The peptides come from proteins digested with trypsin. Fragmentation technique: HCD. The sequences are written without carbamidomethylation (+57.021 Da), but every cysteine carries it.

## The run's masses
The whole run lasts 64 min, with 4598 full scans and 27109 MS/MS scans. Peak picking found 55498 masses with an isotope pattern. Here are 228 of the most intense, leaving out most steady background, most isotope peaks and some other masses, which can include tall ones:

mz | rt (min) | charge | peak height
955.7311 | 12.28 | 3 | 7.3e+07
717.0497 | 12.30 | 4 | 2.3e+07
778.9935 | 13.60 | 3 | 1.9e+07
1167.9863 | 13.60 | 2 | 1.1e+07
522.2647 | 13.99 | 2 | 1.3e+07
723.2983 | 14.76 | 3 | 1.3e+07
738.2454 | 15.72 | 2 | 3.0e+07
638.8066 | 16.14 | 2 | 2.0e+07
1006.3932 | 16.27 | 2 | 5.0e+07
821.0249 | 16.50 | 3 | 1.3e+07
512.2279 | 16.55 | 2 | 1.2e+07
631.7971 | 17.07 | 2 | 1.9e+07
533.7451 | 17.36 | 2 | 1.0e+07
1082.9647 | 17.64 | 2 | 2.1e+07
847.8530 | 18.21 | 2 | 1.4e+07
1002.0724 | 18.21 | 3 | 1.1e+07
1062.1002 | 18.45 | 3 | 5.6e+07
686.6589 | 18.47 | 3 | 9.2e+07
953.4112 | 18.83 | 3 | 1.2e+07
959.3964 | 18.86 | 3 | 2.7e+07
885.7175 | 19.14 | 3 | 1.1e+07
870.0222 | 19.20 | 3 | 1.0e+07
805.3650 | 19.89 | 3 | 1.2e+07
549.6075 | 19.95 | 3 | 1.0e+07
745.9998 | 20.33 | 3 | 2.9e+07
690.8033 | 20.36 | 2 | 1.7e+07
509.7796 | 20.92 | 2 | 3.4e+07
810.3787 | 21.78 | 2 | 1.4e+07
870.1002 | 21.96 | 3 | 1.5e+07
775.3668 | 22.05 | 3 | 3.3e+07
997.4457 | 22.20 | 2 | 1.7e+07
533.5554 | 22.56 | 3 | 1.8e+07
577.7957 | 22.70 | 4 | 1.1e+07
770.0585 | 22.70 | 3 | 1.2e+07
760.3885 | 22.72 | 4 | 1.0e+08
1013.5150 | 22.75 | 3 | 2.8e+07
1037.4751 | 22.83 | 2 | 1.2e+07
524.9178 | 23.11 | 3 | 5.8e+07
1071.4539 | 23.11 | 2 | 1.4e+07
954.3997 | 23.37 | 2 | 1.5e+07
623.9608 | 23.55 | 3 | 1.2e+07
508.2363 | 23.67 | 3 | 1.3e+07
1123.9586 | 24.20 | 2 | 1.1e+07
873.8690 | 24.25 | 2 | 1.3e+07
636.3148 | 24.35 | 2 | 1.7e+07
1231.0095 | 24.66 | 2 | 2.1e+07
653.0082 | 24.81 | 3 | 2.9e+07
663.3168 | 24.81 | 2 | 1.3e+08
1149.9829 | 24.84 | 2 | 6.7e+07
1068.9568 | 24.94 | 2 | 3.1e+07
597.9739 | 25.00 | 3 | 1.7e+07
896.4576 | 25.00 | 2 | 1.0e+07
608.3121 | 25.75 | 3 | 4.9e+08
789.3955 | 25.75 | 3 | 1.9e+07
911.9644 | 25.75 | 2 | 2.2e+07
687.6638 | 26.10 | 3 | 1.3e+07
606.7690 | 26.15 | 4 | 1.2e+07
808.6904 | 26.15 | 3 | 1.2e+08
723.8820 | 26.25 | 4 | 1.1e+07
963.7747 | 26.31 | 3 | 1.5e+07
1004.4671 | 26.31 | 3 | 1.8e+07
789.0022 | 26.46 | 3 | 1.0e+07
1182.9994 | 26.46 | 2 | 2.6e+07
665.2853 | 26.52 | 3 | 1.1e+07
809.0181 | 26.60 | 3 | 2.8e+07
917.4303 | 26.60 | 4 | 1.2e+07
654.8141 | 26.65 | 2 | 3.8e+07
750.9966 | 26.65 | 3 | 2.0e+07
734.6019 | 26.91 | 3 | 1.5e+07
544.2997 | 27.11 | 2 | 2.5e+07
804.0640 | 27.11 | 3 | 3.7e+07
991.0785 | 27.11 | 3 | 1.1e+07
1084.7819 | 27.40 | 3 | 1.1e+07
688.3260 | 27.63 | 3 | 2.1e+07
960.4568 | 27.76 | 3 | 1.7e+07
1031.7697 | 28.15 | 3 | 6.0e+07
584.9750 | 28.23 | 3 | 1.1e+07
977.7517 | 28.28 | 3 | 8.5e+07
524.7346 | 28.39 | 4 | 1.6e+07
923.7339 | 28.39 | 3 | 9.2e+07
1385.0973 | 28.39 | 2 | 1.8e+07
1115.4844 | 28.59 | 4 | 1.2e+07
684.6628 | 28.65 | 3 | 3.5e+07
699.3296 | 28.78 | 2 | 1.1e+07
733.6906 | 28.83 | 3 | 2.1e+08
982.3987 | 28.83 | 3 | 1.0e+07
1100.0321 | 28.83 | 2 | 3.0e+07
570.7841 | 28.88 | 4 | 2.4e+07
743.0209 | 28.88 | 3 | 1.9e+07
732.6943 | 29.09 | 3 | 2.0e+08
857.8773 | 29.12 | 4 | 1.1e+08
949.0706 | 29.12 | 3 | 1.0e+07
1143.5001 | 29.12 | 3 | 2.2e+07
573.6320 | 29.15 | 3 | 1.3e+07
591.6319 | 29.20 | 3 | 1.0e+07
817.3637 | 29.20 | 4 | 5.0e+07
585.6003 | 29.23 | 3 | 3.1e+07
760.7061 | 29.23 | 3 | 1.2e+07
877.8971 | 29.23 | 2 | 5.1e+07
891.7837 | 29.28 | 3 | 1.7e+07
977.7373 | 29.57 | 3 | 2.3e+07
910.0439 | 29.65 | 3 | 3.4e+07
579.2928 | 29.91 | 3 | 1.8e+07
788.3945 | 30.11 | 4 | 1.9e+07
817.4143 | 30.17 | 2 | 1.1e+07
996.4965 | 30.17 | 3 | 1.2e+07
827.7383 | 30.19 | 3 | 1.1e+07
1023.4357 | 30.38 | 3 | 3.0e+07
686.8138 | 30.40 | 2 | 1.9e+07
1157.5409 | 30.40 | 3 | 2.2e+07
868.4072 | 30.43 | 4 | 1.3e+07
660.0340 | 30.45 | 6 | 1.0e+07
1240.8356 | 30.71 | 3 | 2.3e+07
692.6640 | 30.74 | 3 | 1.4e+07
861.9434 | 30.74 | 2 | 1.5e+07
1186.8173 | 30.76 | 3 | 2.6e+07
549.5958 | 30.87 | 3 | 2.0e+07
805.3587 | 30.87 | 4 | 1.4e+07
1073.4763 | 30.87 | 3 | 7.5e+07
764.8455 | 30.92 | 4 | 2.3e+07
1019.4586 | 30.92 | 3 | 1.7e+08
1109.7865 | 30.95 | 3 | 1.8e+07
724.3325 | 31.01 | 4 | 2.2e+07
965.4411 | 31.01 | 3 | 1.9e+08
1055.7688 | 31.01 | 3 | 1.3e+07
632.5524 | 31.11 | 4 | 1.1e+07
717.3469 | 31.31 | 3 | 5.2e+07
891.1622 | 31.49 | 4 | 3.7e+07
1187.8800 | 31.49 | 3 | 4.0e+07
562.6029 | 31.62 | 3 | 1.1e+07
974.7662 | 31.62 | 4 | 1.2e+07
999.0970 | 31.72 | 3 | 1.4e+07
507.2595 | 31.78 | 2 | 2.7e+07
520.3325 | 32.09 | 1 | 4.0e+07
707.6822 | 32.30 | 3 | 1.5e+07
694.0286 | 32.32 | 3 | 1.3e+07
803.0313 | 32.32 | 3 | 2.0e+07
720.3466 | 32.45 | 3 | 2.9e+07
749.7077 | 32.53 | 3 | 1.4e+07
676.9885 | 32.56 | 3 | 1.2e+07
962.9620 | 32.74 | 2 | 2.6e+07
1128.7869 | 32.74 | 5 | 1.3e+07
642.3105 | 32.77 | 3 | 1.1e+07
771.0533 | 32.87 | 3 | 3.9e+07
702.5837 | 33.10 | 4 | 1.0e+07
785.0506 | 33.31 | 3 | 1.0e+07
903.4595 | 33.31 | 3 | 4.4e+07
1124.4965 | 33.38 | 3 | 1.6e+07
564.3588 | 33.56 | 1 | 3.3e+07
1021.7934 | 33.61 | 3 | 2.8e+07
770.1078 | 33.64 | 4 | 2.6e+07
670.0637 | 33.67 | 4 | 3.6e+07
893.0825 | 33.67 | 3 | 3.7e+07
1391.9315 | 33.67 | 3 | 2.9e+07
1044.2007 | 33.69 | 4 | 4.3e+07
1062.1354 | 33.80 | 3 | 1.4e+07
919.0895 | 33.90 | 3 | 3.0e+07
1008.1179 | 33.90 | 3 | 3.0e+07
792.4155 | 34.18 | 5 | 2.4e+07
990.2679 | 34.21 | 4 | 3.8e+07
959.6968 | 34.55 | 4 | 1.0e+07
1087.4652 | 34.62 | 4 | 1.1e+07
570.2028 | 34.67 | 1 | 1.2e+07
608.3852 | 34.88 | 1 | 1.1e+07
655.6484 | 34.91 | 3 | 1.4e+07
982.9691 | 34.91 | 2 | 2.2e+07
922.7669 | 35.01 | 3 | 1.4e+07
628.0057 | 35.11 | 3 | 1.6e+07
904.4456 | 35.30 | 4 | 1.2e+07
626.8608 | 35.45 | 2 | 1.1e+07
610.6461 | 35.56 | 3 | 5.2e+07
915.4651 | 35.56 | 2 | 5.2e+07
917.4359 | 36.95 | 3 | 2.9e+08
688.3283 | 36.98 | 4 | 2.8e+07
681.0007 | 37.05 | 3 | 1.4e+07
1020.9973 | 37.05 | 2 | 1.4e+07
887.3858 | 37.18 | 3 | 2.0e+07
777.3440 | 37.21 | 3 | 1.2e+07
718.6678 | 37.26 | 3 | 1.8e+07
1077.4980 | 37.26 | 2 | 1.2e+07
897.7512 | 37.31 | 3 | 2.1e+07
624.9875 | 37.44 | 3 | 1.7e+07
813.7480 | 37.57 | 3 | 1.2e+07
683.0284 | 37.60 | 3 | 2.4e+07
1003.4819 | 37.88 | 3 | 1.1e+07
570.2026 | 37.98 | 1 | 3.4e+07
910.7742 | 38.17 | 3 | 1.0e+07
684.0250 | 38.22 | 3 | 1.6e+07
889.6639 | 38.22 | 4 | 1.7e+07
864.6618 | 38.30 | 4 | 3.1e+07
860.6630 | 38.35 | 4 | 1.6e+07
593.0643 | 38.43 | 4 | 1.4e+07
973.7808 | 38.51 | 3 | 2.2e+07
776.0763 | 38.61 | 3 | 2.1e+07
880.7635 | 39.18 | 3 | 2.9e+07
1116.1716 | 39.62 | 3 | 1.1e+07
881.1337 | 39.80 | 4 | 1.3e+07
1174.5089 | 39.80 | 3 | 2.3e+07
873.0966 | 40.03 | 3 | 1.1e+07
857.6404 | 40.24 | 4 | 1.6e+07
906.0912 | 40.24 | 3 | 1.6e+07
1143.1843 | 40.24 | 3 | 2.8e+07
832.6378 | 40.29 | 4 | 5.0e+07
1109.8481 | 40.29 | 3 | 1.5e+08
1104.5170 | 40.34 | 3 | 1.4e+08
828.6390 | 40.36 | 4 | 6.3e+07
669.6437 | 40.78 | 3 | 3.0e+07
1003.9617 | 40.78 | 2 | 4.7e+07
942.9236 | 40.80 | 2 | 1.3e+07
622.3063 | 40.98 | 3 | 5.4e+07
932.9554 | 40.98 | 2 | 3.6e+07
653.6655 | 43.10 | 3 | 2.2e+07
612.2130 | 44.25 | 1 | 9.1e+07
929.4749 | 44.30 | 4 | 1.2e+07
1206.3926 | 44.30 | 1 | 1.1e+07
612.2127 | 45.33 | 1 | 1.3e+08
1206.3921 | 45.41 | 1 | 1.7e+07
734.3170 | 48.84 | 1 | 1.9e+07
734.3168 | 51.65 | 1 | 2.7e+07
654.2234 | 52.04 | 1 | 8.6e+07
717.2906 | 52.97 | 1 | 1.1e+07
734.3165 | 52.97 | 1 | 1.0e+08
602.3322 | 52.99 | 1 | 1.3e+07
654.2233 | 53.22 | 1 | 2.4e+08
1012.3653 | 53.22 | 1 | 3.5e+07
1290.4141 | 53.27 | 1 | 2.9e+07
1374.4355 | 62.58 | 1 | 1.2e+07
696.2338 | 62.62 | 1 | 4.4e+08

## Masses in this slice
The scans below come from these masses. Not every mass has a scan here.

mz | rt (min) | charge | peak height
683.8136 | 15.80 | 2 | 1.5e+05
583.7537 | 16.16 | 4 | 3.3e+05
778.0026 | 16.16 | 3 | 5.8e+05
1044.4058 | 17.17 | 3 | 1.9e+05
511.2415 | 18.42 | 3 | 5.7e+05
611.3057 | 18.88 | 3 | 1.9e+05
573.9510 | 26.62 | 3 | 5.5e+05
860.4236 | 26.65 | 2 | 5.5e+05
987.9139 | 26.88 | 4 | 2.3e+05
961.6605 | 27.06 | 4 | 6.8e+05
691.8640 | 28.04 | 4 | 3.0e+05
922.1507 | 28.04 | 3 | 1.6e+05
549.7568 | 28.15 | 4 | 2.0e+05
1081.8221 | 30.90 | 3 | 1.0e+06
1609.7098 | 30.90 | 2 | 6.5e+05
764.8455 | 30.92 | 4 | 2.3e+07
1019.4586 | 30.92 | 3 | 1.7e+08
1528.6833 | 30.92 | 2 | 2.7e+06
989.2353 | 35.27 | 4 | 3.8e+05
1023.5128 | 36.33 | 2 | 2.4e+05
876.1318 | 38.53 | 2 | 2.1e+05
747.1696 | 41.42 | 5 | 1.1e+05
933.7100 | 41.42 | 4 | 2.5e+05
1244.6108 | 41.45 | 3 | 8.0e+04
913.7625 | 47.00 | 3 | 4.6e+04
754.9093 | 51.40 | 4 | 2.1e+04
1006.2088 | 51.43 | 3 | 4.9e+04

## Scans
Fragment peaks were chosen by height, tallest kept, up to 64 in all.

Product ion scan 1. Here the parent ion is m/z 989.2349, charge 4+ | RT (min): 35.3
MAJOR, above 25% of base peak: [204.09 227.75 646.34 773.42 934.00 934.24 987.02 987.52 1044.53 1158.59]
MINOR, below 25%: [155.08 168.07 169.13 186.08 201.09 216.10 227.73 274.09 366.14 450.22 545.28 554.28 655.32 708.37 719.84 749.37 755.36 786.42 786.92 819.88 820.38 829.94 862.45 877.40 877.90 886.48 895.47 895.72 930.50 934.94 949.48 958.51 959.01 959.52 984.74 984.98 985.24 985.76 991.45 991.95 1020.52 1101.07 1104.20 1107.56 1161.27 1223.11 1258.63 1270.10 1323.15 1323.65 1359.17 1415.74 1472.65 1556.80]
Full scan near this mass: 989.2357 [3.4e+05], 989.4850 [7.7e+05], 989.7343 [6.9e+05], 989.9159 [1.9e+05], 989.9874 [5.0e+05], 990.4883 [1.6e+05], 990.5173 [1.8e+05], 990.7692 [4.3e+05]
Sequences that fit:
* LQQHQNLSASMAEAEDLDGGSLSRPQSSGSLLPVSSEK (prob. 0.99)
Assignments: 1044.53 (y(21)(2+)) | 646.34 (y(6)) | 987.52 (y(20)(2+) isotope) | 1158.59 (y(23)(2+)) | 987.02 (y(20)(2+)) | 985.24 (parent-NH3(4+) isotope) | 1223.11 (y(24)(2+)) | 984.98 (parent-NH3(4+)) | 450.22 (y(4)) | 1323.65 (y(26)(2+) isotope) | 1101.07 (y(22)(2+)) | 719.84 (b(13)(2+)) | 984.74 (parent-H2O(4+)) | 829.94 (y(16)(2+)) | 862.45 (b(7)) | 708.37 (y(14)(2+)) | 1258.63 (y(25)(2+)) | 201.09 (internal AE) | 755.36 (b(14)(2+)) | 820.38 (b(15)(2+) isotope) | 1415.74 (y(14)) | 545.28 (b(10)-H2O(2+)) | 991.95 (b(18)(2+) isotope) | 786.92 (y(15)(2+) isotope) | 655.32 (b(12)(2+)) | 877.90 (b(16)(2+) isotope) | 786.42 (y(15)(2+)) | 886.48 (y(17)(2+)) | 554.28 (b(10)(2+)) | 991.45 (b(18)(2+)) | 749.37 (b(6)) | 877.40 (b(16)(2+)) | 216.10 (internal QS) | 1323.15 (y(26)(2+)) | 1270.10 (b(24)(2+)) | 949.48 (b(8)) | 1020.52 (b(9)) | 819.88 (b(15)(2+)) | 958.51 (y(19)(2+)) | 1107.56 (b(10))

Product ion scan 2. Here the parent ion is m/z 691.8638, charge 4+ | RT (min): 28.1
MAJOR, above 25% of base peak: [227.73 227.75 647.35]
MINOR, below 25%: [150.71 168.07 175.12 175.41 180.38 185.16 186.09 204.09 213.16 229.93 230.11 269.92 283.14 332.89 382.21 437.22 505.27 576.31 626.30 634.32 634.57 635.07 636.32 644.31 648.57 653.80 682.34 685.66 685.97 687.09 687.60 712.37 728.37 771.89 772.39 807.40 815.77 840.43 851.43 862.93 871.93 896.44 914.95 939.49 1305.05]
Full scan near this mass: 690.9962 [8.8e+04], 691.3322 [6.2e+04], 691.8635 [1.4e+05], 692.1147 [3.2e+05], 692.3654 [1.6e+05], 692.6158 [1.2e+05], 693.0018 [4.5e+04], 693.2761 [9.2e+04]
Sequences that fit:
* VLPGQVTLQSQASQRPSNPEAATTQR (prob. 0.90)
Assignments: 647.35 (y(6)) | 851.43 (y(24)(3+)) | 185.16 (a(2)) | 914.95 (y(17)(2+)) | 283.14 (internal PGQ) | 437.22 (y(8)(2+)) | 807.40 (y(15)(2+)) | 382.21 (internal PGQV) | 771.89 (y(14)(2+)) | 576.31 (y(5)) | 728.37 (y(13)(2+)) | 213.16 (b(2)) | 505.27 (y(4)) | 175.12 (y(1)) | 687.60 (parent-NH3(4+))

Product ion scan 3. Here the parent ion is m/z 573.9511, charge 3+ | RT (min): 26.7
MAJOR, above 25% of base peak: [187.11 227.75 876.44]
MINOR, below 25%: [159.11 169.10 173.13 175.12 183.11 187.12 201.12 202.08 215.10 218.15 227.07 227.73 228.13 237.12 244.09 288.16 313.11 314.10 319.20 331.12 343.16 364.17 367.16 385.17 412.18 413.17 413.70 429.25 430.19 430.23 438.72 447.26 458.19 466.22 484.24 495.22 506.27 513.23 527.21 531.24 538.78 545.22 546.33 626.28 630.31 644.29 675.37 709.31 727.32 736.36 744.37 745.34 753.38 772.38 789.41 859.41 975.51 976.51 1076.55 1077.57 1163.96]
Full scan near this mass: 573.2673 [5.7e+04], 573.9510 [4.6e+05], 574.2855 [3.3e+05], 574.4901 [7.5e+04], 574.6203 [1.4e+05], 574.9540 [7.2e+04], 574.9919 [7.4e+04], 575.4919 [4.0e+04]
Sequences that fit:
* DVQDSVTVSNEVQTAK (prob. 0.99)
Assignments: 187.11 (a(2)) | 876.44 (y(8)) | 789.41 (y(7)) | 215.10 (b(2)) | 447.26 (y(4)) | 319.20 (y(3)) | 546.33 (y(5)) | 244.09 (internal QD) | 343.16 (b(3)) | 331.12 (internal QDS) | 859.41 (y(8)-NH3) | 675.37 (y(6)) | 753.38 (y(14)(2+)) | 228.13 (internal VQ) | 218.15 (y(2)) | 202.08 (internal SN) | 727.32 (b(7)-H2O) | 438.72 (y(8)(2+)) | 201.12 (y(2)-NH3) | 1076.55 (y(10)) | 626.28 (b(6)-H2O) | 745.34 (b(7)) | 744.37 (y(14)-H2O(2+)) | 458.19 (b(4)) | 527.21 (b(5)-H2O) | 430.23 (y(4)-NH3) | 313.11 (internal QDS-H2O) | 545.22 (b(5)) | 538.78 (y(10)(2+)) | 429.25 (y(4)-H2O) | 430.19 (a(4)) | 976.51 (y(9) isotope) | 975.51 (y(9)) | 288.16 (internal SVT) | 644.29 (b(6)) | 772.38 (y(7)-NH3)

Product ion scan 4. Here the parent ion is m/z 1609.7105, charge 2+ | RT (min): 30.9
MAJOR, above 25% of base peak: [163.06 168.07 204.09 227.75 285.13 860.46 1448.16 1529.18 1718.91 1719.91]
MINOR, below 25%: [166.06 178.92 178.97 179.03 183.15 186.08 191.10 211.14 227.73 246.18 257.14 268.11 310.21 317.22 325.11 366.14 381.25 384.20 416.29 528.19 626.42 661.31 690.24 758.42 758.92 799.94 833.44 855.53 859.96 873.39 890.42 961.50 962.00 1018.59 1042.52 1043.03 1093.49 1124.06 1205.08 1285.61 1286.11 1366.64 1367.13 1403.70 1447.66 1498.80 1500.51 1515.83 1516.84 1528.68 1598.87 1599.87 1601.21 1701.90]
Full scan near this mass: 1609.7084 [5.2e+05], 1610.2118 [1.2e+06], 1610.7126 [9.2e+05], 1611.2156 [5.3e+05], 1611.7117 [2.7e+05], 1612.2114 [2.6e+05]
Sequences that fit:
* FHVN(HexNAc2Hex8)YTQPLVAVK (prob. 0.90)
Assignments: 204.09 (HexNAc oxonium) | 1719.91 (Y1 isotope) | 1718.91 (Y1) | 168.07 (HexNAc-2H2O oxonium) | 285.13 (b(2)) | 860.46 (Y1(2+) isotope) | 186.08 (HexNAc-H2O oxonium) | 366.14 (HexHexNAc oxonium) | 859.96 (Y1(2+)) | 384.20 (b(3)) | 962.00 (Y2(2+) isotope) | 626.42 (y(6)) | 1516.84 (Y0 isotope) | 1515.83 (Y0) | 317.22 (y(3)) | 961.50 (Y2(2+)) | 758.92 (Y0(2+) isotope) | 1043.03 (Y3(2+) isotope) | 381.25 (internal PLVA) | 758.42 (Y0(2+)) | 855.53 (y(8)) | 661.31 (b(5)) | 528.19 (Hex2HexNAc oxonium) | 310.21 (internal PLV) | 246.18 (y(2)) | 211.14 (internal PL) | 890.42 (b(7)) | 183.15 (internal PL-CO) | 1042.52 (Y3(2+)) | 257.14 (a(2)) | 416.29 (y(4)) | 1018.59 (y(9)) | 873.39 (b(7)-NH3)

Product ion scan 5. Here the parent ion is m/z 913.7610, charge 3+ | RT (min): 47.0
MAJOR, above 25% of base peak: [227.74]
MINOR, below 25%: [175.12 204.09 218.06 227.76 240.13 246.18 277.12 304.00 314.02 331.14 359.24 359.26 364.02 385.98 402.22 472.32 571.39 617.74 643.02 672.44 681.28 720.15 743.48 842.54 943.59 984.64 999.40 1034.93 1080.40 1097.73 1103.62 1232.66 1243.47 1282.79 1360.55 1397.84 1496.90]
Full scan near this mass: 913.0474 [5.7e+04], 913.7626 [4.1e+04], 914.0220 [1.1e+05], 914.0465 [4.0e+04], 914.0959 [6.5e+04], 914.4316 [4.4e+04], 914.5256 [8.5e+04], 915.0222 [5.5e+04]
Sequences that fit:
* YNYHSDSSGSYVFECTVATVLALR (prob. 0.90)
Assignments: 743.48 (y(7)) | 1103.62 (y(10)) | 672.44 (y(6)) | 943.59 (y(9)) | 842.54 (y(8)) | 1232.66 (y(11)) | 1360.55 (b(12)) | 1080.40 (b(10)-H2O) | 1243.47 (b(11)-H2O) | 175.12 (y(1)) | 472.32 (y(4)) | 571.39 (y(5)) | 359.24 (y(3))
Likely interfering peptide: GCIVDANLSVLNLVIVK [z=2] - 218.06 (b(2)) | 246.18 (y(2)) | 331.14 (b(3)) | 359.26 (y(3)) | 984.64 (y(9)) | 1097.73 (y(10)) | 1397.84 (y(13)) | 1496.90 (y(14))

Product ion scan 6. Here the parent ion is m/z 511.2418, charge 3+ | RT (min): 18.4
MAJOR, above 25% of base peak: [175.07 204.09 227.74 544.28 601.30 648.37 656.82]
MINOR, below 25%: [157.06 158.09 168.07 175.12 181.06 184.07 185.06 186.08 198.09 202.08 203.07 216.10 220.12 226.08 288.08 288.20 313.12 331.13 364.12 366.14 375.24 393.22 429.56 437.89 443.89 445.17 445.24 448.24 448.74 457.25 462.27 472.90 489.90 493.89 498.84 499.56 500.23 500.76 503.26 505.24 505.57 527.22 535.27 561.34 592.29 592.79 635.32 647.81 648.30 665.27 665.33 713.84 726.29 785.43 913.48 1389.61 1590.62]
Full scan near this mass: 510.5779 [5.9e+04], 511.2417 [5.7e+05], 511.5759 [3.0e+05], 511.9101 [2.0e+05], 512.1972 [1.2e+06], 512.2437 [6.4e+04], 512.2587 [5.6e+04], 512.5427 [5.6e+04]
Sequences that fit:
* DSQNSSQHSVSSLR (prob. 0.99)
Assignments: 601.30 (y(11)(2+)) | 648.37 (y(6)) | 544.28 (y(10)(2+)) | 175.07 (a(2)) | 656.82 (y(12)-NH3(2+)) | 505.57 (parent-NH3(3+)) | 505.24 (parent-H2O(3+)) | 500.76 (y(9)(2+)) | 462.27 (y(4)) | 785.43 (y(7)) | 665.33 (y(12)(2+)) | 443.89 (y(12)(3+)) | 203.07 (b(2)) | 313.12 (b(3)-H2O) | 175.12 (y(1)) | 185.06 (b(2)-H2O) | 472.90 (y(13)(3+)) | 592.79 (y(11)-NH3(2+)) | 561.34 (y(5)) | 202.08 (internal NS) | 393.22 (y(7)(2+)) | 216.10 (internal SQ) | 375.24 (y(3)) | 592.29 (y(11)-H2O(2+)) | 448.24 (y(8)-H2O(2+)) | 527.22 (b(10)-NH3(2+)) | 331.13 (b(3)) | 198.09 (internal SQ-H2O) | 158.09 (y(1)-NH3) | 288.20 (y(2)) | 445.24 (y(4)-NH3) | 535.27 (y(10)-H2O(2+)) | 445.17 (b(4)) | 448.74 (y(8)-NH3(2+)) | 913.48 (y(8)) | 457.25 (y(8)(2+)) | 184.07 (internal NS-H2O)

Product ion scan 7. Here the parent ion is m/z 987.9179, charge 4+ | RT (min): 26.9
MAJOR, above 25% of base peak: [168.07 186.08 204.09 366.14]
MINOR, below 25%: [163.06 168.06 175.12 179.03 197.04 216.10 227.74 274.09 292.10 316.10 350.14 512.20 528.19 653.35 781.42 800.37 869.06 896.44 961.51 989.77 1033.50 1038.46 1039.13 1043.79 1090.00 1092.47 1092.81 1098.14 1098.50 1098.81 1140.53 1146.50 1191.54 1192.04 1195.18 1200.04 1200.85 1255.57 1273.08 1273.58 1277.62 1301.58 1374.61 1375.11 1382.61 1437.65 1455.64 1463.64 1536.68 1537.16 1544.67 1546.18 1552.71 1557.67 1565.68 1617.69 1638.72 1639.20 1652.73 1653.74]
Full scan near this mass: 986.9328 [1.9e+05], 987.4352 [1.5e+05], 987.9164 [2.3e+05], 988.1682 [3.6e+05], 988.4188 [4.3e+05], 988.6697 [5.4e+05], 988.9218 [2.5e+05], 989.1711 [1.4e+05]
Sequences that fit:
* SQTNLTNCPFHDQPHLMR carrying about 1753 Da of N-glycan of unsettled composition (prob. 0.90)
Assignments: 204.09 (HexNAc oxonium) | 168.07 (HexNAc-2H2O oxonium) | 366.14 (HexHexNAc oxonium) | 186.08 (HexNAc-H2O oxonium) | 1200.04 (Y1(2+)) | 1375.11 (Y2+Fuc(2+) isotope) | 1301.58 (Y2(2+)) | 1273.58 (Y1+Fuc(2+) isotope) | 512.20 (HexHexNAcFuc oxonium) | 1382.61 (Y3(2+)) | 781.42 (y(6)) | 1146.50 (b(10)-NH3) | 1374.61 (Y2+Fuc(2+)) | 1277.62 (y(10)) | 653.35 (y(5)) | 528.19 (Hex2HexNAc oxonium) | 1463.64 (Y4(2+)) | 1273.08 (Y1+Fuc(2+)) | 175.12 (y(1)) | 216.10 (b(2)) | 896.44 (y(7)) | 1653.74 (y(13) isotope) | 1652.73 (y(13)) | 1033.50 (y(8)) | 1437.65 (y(11)) | 1544.67 (Y5(2+)) | 800.37 (Y1(3+))

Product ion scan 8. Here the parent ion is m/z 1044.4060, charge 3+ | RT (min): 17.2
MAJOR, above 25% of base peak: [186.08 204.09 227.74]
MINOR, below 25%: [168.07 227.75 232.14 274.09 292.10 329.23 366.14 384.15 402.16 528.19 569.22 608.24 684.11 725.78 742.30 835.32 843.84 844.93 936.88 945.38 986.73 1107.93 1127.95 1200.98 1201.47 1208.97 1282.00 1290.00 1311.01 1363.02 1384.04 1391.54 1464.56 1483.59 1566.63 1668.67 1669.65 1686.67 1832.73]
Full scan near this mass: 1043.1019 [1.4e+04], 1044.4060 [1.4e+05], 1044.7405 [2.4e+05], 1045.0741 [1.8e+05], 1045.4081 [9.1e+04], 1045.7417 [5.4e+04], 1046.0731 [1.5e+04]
Sequences that fit:
* QTGDVTCNCTDGR carrying about 1648 Da of N-glycan of unsettled composition (prob. 0.90)
Assignments: 204.09 (HexNAc oxonium) | 186.08 (HexNAc-H2O oxonium) | 168.07 (HexNAc-2H2O oxonium) | 366.14 (HexHexNAc oxonium) | 1686.67 (Y1) | 1832.73 (Y1+Fuc) | 232.14 (y(2)) | 843.84 (Y1(2+)) | 945.38 (Y2(2+)) | 1483.59 (Y0) | 608.24 (y(5)) | 742.30 (Y0(2+)) | 528.19 (Hex2HexNAc oxonium) | 384.15 (b(4)-H2O) | 402.16 (b(4))

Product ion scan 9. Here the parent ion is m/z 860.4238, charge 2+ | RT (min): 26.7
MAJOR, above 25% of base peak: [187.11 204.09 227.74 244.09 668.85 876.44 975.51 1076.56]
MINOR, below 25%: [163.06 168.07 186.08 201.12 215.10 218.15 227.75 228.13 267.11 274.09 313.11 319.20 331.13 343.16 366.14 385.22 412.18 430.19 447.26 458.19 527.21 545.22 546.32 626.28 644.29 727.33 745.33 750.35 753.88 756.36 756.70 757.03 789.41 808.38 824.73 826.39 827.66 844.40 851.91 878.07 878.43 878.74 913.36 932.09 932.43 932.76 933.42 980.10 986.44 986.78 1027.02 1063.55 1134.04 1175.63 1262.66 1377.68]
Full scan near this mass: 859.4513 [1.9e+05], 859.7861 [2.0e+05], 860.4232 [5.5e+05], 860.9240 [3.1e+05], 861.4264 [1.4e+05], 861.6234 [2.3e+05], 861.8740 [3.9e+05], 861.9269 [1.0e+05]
Same neutral mass as scan 3, in a different charge state and at about the same time. Shared peaks include that scan's y(2), y(3), y(4), y(5), y(7), y(8), y(9) and y(10).
Sequences that fit:
* DVQDSVTVSNEVQTAK (prob. 0.99)
Assignments: 1076.56 (y(10)) | 876.44 (y(8)) | 187.11 (a(2)) | 975.51 (y(9)) | 244.09 (internal QD) | 343.16 (b(3)) | 626.28 (b(6)-H2O) | 789.41 (y(7)) | 331.13 (internal QDS) | 447.26 (y(4)) | 1175.63 (y(11)) | 826.39 (b(8)-H2O) | 215.10 (b(2)) | 458.19 (b(4)) | 319.20 (y(3)) | 313.11 (internal QDS-H2O) | 1262.66 (y(12)) | 844.40 (b(8)) | 545.22 (b(5)) | 1377.68 (y(13)) | 218.15 (y(2)) | 851.91 (parent-NH3(2+)) | 228.13 (internal VQ) | 644.29 (b(6)) | 527.21 (b(5)-H2O) | 745.33 (b(7)) | 546.32 (y(5)) | 727.33 (b(7)-H2O) | 430.19 (a(4)) | 201.12 (y(2)-NH3)

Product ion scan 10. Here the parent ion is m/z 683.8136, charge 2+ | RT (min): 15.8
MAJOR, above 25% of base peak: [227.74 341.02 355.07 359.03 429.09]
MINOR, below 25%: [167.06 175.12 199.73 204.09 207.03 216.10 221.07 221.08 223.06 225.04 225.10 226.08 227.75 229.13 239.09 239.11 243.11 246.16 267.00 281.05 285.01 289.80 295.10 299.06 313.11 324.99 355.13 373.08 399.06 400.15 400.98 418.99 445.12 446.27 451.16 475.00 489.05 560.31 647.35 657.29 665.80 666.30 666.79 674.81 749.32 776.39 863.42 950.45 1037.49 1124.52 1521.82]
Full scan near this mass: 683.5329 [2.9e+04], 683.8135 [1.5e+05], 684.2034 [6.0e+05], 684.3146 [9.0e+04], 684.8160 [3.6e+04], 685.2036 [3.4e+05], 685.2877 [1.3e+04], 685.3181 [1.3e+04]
Sequences that fit:
* QNSSSSESGGSIAR (prob. 0.90)
Assignments: 674.81 (parent-H2O(2+)) | 647.35 (y(7)) | 560.31 (y(6)) | 1124.52 (y(12)) | 776.39 (y(8)) | 313.11 (b(3)-NH3) | 863.42 (y(9)) | 175.12 (y(1)) | 1037.49 (y(11)) | 950.45 (y(10)) | 226.08 (b(2)-NH3) | 225.10 (b(2)-H2O) | 400.15 (b(4)-NH3) | 246.16 (y(2)) | 229.13 (y(2)-NH3) | 446.27 (y(4)) | 243.11 (b(2))

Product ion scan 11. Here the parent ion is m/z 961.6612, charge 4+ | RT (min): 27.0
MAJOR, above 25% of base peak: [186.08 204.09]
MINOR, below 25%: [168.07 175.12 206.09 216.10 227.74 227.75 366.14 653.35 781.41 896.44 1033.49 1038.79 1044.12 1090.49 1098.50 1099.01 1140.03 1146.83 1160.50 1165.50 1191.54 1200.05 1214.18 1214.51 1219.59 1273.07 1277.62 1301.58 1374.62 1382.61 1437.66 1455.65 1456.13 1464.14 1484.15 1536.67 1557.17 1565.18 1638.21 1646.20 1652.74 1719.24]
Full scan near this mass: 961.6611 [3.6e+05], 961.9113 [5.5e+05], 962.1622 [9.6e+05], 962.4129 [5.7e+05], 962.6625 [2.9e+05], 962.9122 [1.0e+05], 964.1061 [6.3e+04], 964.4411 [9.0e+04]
Sequences that fit:
* SQTN(HexNAc5Hex3Fuc1)LTNCPFHDQPHLMR (prob. 0.90)
Assignments: 204.09 (HexNAc oxonium) | 186.08 (HexNAc-H2O oxonium) | 168.07 (HexNAc-2H2O oxonium) | 366.14 (HexHexNAc oxonium) | 1200.05 (Y1(2+)) | 781.41 (y(6)) | 1033.49 (y(8)) | 1301.58 (Y2(2+)) | 1273.07 (Y1+Fuc(2+)) | 653.35 (y(5)) | 1277.62 (y(10)) | 1099.01 (Y0(2+) isotope) | 1374.62 (Y2+Fuc(2+)) | 175.12 (y(1)) | 216.10 (b(2)) | 1098.50 (Y0(2+)) | 1382.61 (Y3(2+)) | 1437.66 (y(11)) | 896.44 (y(7)) | 1652.74 (y(13))

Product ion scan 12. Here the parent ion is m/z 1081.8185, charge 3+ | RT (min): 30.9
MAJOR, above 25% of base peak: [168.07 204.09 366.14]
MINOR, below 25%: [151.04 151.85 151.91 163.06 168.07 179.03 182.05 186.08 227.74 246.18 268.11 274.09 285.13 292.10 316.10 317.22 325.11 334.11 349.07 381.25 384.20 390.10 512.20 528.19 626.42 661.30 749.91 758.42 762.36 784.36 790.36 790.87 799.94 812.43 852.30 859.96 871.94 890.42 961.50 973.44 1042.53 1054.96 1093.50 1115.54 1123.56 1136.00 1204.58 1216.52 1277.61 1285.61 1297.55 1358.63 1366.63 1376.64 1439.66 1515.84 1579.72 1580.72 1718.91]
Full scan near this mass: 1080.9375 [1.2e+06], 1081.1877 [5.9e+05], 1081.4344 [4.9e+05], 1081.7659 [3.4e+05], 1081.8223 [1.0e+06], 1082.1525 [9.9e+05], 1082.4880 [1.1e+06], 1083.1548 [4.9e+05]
Sequences that fit:
* FHVNYTQPLVAVK carrying about 1728 Da of N-glycan of unsettled composition (prob. 0.90)
Assignments: 204.09 (HexNAc oxonium) | 366.14 (HexHexNAc oxonium) | 168.07 (HexNAc-2H2O oxonium) | 186.08 (HexNAc-H2O oxonium) | 1718.91 (Y1) | 859.96 (Y1(2+)) | 285.13 (b(2)) | 512.20 (HexHexNAcFuc oxonium) | 1204.58 (Y5(2+)) | 528.19 (Hex2HexNAc oxonium) | 961.50 (Y2(2+)) | 1123.56 (Y4(2+)) | 1515.84 (Y0) | 626.42 (y(6)) | 758.42 (Y0(2+)) | 317.22 (y(3)) | 384.20 (b(3)) | 1042.53 (Y3(2+)) | 890.42 (b(7)) | 381.25 (internal PLVA) | 246.18 (y(2)) | 661.30 (b(5)) | 762.36 (b(6))

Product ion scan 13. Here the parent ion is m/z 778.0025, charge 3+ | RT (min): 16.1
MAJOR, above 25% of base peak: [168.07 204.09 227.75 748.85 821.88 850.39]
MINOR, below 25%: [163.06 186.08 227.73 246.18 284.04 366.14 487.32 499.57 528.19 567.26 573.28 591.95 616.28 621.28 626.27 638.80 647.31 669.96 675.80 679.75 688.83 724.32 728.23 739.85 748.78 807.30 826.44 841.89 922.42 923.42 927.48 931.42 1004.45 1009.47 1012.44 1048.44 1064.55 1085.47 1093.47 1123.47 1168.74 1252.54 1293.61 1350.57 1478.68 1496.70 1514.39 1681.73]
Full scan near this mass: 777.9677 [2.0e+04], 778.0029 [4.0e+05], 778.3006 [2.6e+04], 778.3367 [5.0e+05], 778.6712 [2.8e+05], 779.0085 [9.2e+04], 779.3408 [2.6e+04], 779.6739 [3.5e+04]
Sequences that fit:
* DN(HexNAc2Hex3Fuc1)HTHSDIQVK (prob. 0.90)
Assignments: 748.85 (Y1(2+)) | 204.09 (HexNAc oxonium) | 821.88 (Y1+Fuc(2+)) | 850.39 (Y2(2+)) | 168.07 (HexNAc-2H2O oxonium) | 186.08 (HexNAc-H2O oxonium) | 923.42 (Y2+Fuc(2+)) | 931.42 (Y3(2+)) | 1496.70 (Y1) | 1012.44 (Y4(2+)) | 366.14 (HexHexNAc oxonium) | 567.26 (Y2(3+)) | 621.28 (Y3(3+)) | 1093.47 (Y5(2+)) | 647.31 (Y0(2+)) | 1293.61 (Y0) | 246.18 (y(2)) | 826.44 (y(7)) | 927.48 (y(8)) | 528.19 (Hex2HexNAc oxonium) | 1048.44 (b(9)) | 487.32 (y(4)) | 807.30 (b(7)) | 1064.55 (y(9)) | 499.57 (Y1(3+))

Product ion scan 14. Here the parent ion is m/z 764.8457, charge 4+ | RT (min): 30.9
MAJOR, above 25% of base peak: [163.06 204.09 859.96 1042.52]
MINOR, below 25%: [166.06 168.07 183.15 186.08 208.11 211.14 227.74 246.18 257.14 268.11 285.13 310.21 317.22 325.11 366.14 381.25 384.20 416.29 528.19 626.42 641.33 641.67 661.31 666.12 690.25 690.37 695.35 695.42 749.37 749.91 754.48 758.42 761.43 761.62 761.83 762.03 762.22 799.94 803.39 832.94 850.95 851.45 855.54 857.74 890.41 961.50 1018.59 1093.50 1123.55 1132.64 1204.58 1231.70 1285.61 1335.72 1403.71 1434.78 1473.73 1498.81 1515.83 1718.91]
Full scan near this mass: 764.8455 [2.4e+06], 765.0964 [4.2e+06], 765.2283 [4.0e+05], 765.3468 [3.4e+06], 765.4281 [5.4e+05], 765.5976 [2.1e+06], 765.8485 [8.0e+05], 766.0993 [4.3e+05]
Sequences that fit:
* FHVN(HexNAc2Hex7)YTQPLVAVK (prob. 0.90)
Assignments: 859.96 (Y1(2+)) | 204.09 (HexNAc oxonium) | 1042.52 (Y3(2+)) | 168.07 (HexNAc-2H2O oxonium) | 1123.55 (Y4(2+)) | 1204.58 (Y5(2+)) | 961.50 (Y2(2+)) | 285.13 (b(2)) | 1718.91 (Y1) | 366.14 (HexHexNAc oxonium) | 186.08 (HexNAc-H2O oxonium) | 758.42 (Y0(2+)) | 626.42 (y(6)) | 384.20 (b(3)) | 695.35 (Y3(3+)) | 317.22 (y(3)) | 1515.83 (Y0) | 528.19 (Hex2HexNAc oxonium) | 641.67 (Y2(3+) isotope) | 749.37 (Y4(3+)) | 246.18 (y(2)) | 257.14 (a(2)) | 641.33 (Y2(3+)) | 890.41 (b(7)) | 803.39 (Y5(3+)) | 1231.70 (y(11)) | 416.29 (y(4)) | 381.25 (internal PLVA) | 1132.64 (y(10)) | 310.21 (internal PLV) | 1018.59 (y(9)) | 183.15 (internal PL-CO) | 211.14 (internal PL) | 661.31 (b(5)) | 754.48 (y(7))

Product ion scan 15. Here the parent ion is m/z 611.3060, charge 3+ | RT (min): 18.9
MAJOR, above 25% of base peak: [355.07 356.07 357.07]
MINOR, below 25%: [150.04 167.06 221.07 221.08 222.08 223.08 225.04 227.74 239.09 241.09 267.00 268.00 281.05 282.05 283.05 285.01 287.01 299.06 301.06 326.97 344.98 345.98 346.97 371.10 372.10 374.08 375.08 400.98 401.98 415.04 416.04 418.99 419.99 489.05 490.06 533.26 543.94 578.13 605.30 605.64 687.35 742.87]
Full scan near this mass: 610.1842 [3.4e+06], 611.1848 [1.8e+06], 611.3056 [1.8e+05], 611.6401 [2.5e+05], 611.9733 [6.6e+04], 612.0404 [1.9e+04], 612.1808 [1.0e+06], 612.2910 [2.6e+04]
Sequences that fit:
* TTQQPQSGTLKEPDSSK (prob. 0.60)
* another sequence or form (prob. 0.40)
Assignments: 687.35 (y(13)(2+)) | 742.87 (y(14)-NH3(2+)) | 605.64 (parent-NH3(3+)) | 533.26 (y(5)) | 543.94 (y(15)(3+)) | 605.30 (parent-H2O(3+))

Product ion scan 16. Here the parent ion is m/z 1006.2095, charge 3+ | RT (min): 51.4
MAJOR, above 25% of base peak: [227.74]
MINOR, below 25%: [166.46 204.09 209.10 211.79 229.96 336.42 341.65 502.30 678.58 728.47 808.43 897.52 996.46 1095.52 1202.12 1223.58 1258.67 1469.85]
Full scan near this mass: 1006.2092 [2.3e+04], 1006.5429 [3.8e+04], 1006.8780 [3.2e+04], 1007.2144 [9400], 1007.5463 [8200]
Sequences that fit:
* AHVTLGCAADVQPVQTGLDLLEILQQVK (prob. 0.90)
Assignments: 996.46 (b(10)) | 1469.85 (y(13)) | 1223.58 (b(12)) | 897.52 (y(16)(2+)) | 728.47 (y(6)) | 502.30 (y(4)) | 209.10 (b(2)) | 1095.52 (b(11))

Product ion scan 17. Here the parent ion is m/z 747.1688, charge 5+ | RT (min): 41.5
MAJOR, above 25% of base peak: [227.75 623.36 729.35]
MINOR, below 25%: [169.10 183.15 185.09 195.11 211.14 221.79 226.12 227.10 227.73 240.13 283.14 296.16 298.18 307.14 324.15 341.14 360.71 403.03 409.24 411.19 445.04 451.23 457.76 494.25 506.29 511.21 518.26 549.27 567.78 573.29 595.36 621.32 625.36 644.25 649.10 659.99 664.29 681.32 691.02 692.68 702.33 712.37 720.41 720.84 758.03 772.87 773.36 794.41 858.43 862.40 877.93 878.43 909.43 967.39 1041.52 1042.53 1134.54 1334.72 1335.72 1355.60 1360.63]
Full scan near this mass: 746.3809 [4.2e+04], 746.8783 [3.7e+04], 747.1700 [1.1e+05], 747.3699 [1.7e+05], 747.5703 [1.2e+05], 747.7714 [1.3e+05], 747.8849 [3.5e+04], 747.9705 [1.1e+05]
Sequences that fit:
* APMPLLPPPPPPEPQSSEDPISPPEPQDLSSSICK (prob. 0.90)
Assignments: 623.36 (b(6)) | 729.35 (y(13)(2+)) | 567.78 (y(10)(2+)) | 681.32 (y(6)) | 773.36 (y(14)(2+) isotope) | 324.15 (internal PPE) | 1134.54 (y(10)) | 341.14 (internal PQD) | 720.41 (b(7)) | 307.14 (y(2)) | 169.10 (b(2)) | 772.87 (y(14)(2+)) | 644.25 (internal PQSSED) | 909.43 (y(8)) | 411.19 (internal SPPE) | 878.43 (y(16)(2+) isotope) | 794.41 (y(7)) | 664.29 (y(6)-NH3) | 1360.63 (y(12)) | 549.27 (internal PPEPQ) | 298.18 (internal PIS) | 1334.72 (b(13)) | 621.32 (internal PISPPE) | 720.84 (y(13)-NH3(2+)) | 518.26 (internal PPPPE) | 877.93 (y(16)(2+))

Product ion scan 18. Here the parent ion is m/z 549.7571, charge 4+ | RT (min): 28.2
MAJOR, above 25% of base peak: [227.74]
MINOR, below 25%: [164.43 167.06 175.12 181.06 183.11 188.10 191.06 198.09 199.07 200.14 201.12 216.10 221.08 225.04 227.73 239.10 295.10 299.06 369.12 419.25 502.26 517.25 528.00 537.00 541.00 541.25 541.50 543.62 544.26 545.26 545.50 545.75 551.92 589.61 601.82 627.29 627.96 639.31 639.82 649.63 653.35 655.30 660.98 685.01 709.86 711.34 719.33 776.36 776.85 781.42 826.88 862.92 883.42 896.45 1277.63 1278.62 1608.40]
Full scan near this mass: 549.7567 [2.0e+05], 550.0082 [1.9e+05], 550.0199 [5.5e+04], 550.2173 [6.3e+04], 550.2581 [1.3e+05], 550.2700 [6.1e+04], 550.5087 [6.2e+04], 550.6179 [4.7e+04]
Sequences that fit:
* SQTNLTNCPFHDQPHLMR (prob. 0.99)
Assignments: 216.10 (b(2)) | 660.98 (y(16)(3+)) | 545.75 (parent-NH3(4+) isotope) | 545.50 (parent-NH3(4+)) | 545.26 (parent-H2O(4+)) | 653.35 (y(5)) | 826.88 (y(13)(2+)) | 199.07 (b(2)-NH3) | 639.82 (y(10)(2+) isotope) | 639.31 (y(10)(2+)) | 188.10 (a(2)) | 517.25 (y(8)(2+)) | 719.33 (y(11)(2+)) | 175.12 (y(1)) | 883.42 (y(14)(2+)) | 627.29 (y(15)(3+)) | 781.42 (y(6)) | 1278.62 (y(10) isotope) | 419.25 (y(3)) | 896.45 (y(7)) | 1277.63 (y(10)) | 528.00 (y(17)(4+)) | 776.36 (y(12)(2+)) | 198.09 (b(2)-H2O)

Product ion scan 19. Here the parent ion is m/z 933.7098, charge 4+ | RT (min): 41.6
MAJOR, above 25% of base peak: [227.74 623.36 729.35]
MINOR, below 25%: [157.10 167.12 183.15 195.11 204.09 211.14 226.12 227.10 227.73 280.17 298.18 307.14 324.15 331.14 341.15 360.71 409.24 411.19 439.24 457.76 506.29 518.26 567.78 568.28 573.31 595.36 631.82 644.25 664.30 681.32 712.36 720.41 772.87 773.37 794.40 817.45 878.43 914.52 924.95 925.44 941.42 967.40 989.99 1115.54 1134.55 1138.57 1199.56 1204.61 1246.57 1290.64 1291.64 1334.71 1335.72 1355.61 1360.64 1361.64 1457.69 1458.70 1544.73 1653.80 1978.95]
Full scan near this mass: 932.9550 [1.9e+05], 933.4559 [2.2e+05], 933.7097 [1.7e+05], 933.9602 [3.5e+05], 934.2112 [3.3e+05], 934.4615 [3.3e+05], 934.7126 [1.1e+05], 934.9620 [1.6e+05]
The same neutral mass as scan 17, at another charge and at about the same time. The peaks in common include that scan's y(2), y(6), y(7), y(10), y(10)(2+), y(12), y(13)(2+) and y(14)(2+).
Sequences that fit:
* APMPLLPPPPPPEPQSSEDPISPPEPQDLSSSICK (prob. 0.90)
Assignments: 729.35 (y(13)(2+)) | 623.36 (b(6)) | 773.37 (y(14)(2+) isotope) | 1134.55 (y(10)) | 772.87 (y(14)(2+)) | 1335.72 (b(13) isotope) | 324.15 (internal PPE) | 1458.70 (y(13) isotope) | 1334.71 (b(13)) | 1361.64 (y(12) isotope) | 1457.69 (y(13)) | 1360.64 (y(12)) | 568.28 (y(10)(2+) isotope) | 307.14 (y(2)) | 567.78 (y(10)(2+)) | 720.41 (b(7)) | 298.18 (internal PIS) | 644.25 (internal PQSSED) | 664.30 (y(6)-NH3) | 817.45 (b(8)) | 518.26 (internal PPPPE) | 794.40 (y(7)) | 681.32 (y(6)) | 341.15 (internal PQD) | 439.24 (internal PMPL) | 914.52 (b(9)) | 411.19 (internal SPPE) | 595.36 (a(6)) | 280.17 (internal PIS-H2O) | 1544.73 (y(14)) | 1199.56 (y(22)(2+))

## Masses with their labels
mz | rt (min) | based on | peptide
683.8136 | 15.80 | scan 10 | QNSSSSESGGSIAR
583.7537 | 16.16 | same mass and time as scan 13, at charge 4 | DN(HexNAc2Hex3Fuc1)HTHSDIQVK
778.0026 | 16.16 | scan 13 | DN(HexNAc2Hex3Fuc1)HTHSDIQVK
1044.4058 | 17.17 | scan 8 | QTGDVTCNCTDGR plus an N-glycan near 1648 Da; its composition is open
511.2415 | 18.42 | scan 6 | DSQNSSQHSVSSLR
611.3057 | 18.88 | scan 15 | TTQQPQSGTLKEPDSSK (uncertain)
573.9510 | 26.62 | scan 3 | DVQDSVTVSNEVQTAK
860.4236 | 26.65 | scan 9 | DVQDSVTVSNEVQTAK
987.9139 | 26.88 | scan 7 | SQTNLTNCPFHDQPHLMR with an N-glycan of about 1753 Da, composition not settled
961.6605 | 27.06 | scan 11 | SQTN(HexNAc5Hex3Fuc1)LTNCPFHDQPHLMR
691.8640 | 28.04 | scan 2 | VLPGQVTLQSQASQRPSNPEAATTQR
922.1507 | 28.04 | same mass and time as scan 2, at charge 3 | VLPGQVTLQSQASQRPSNPEAATTQR
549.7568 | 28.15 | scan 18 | SQTNLTNCPFHDQPHLMR
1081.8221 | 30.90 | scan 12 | FHVNYTQPLVAVK plus an N-glycan near 1728 Da; its composition is open
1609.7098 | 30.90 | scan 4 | FHVN(HexNAc2Hex8)YTQPLVAVK
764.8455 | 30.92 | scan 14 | FHVN(HexNAc2Hex7)YTQPLVAVK
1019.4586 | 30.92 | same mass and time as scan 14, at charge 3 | FHVN(HexNAc2Hex7)YTQPLVAVK
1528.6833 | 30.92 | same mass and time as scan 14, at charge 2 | FHVN(HexNAc2Hex7)YTQPLVAVK
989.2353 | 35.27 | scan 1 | LQQHQNLSASMAEAEDLDGGSLSRPQSSGSLLPVSSEK
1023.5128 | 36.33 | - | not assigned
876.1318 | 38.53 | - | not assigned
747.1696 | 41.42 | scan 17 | APMPLLPPPPPPEPQSSEDPISPPEPQDLSSSICK
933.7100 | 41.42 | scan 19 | APMPLLPPPPPPEPQSSEDPISPPEPQDLSSSICK
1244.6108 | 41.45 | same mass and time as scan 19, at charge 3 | APMPLLPPPPPPEPQSSEDPISPPEPQDLSSSICK
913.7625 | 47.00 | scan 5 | YNYHSDSSGSYVFECTVATVLALR
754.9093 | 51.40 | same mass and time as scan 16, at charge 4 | AHVTLGCAADVQPVQTGLDLLEILQQVK
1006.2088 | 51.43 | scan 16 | AHVTLGCAADVQPVQTGLDLLEILQQVK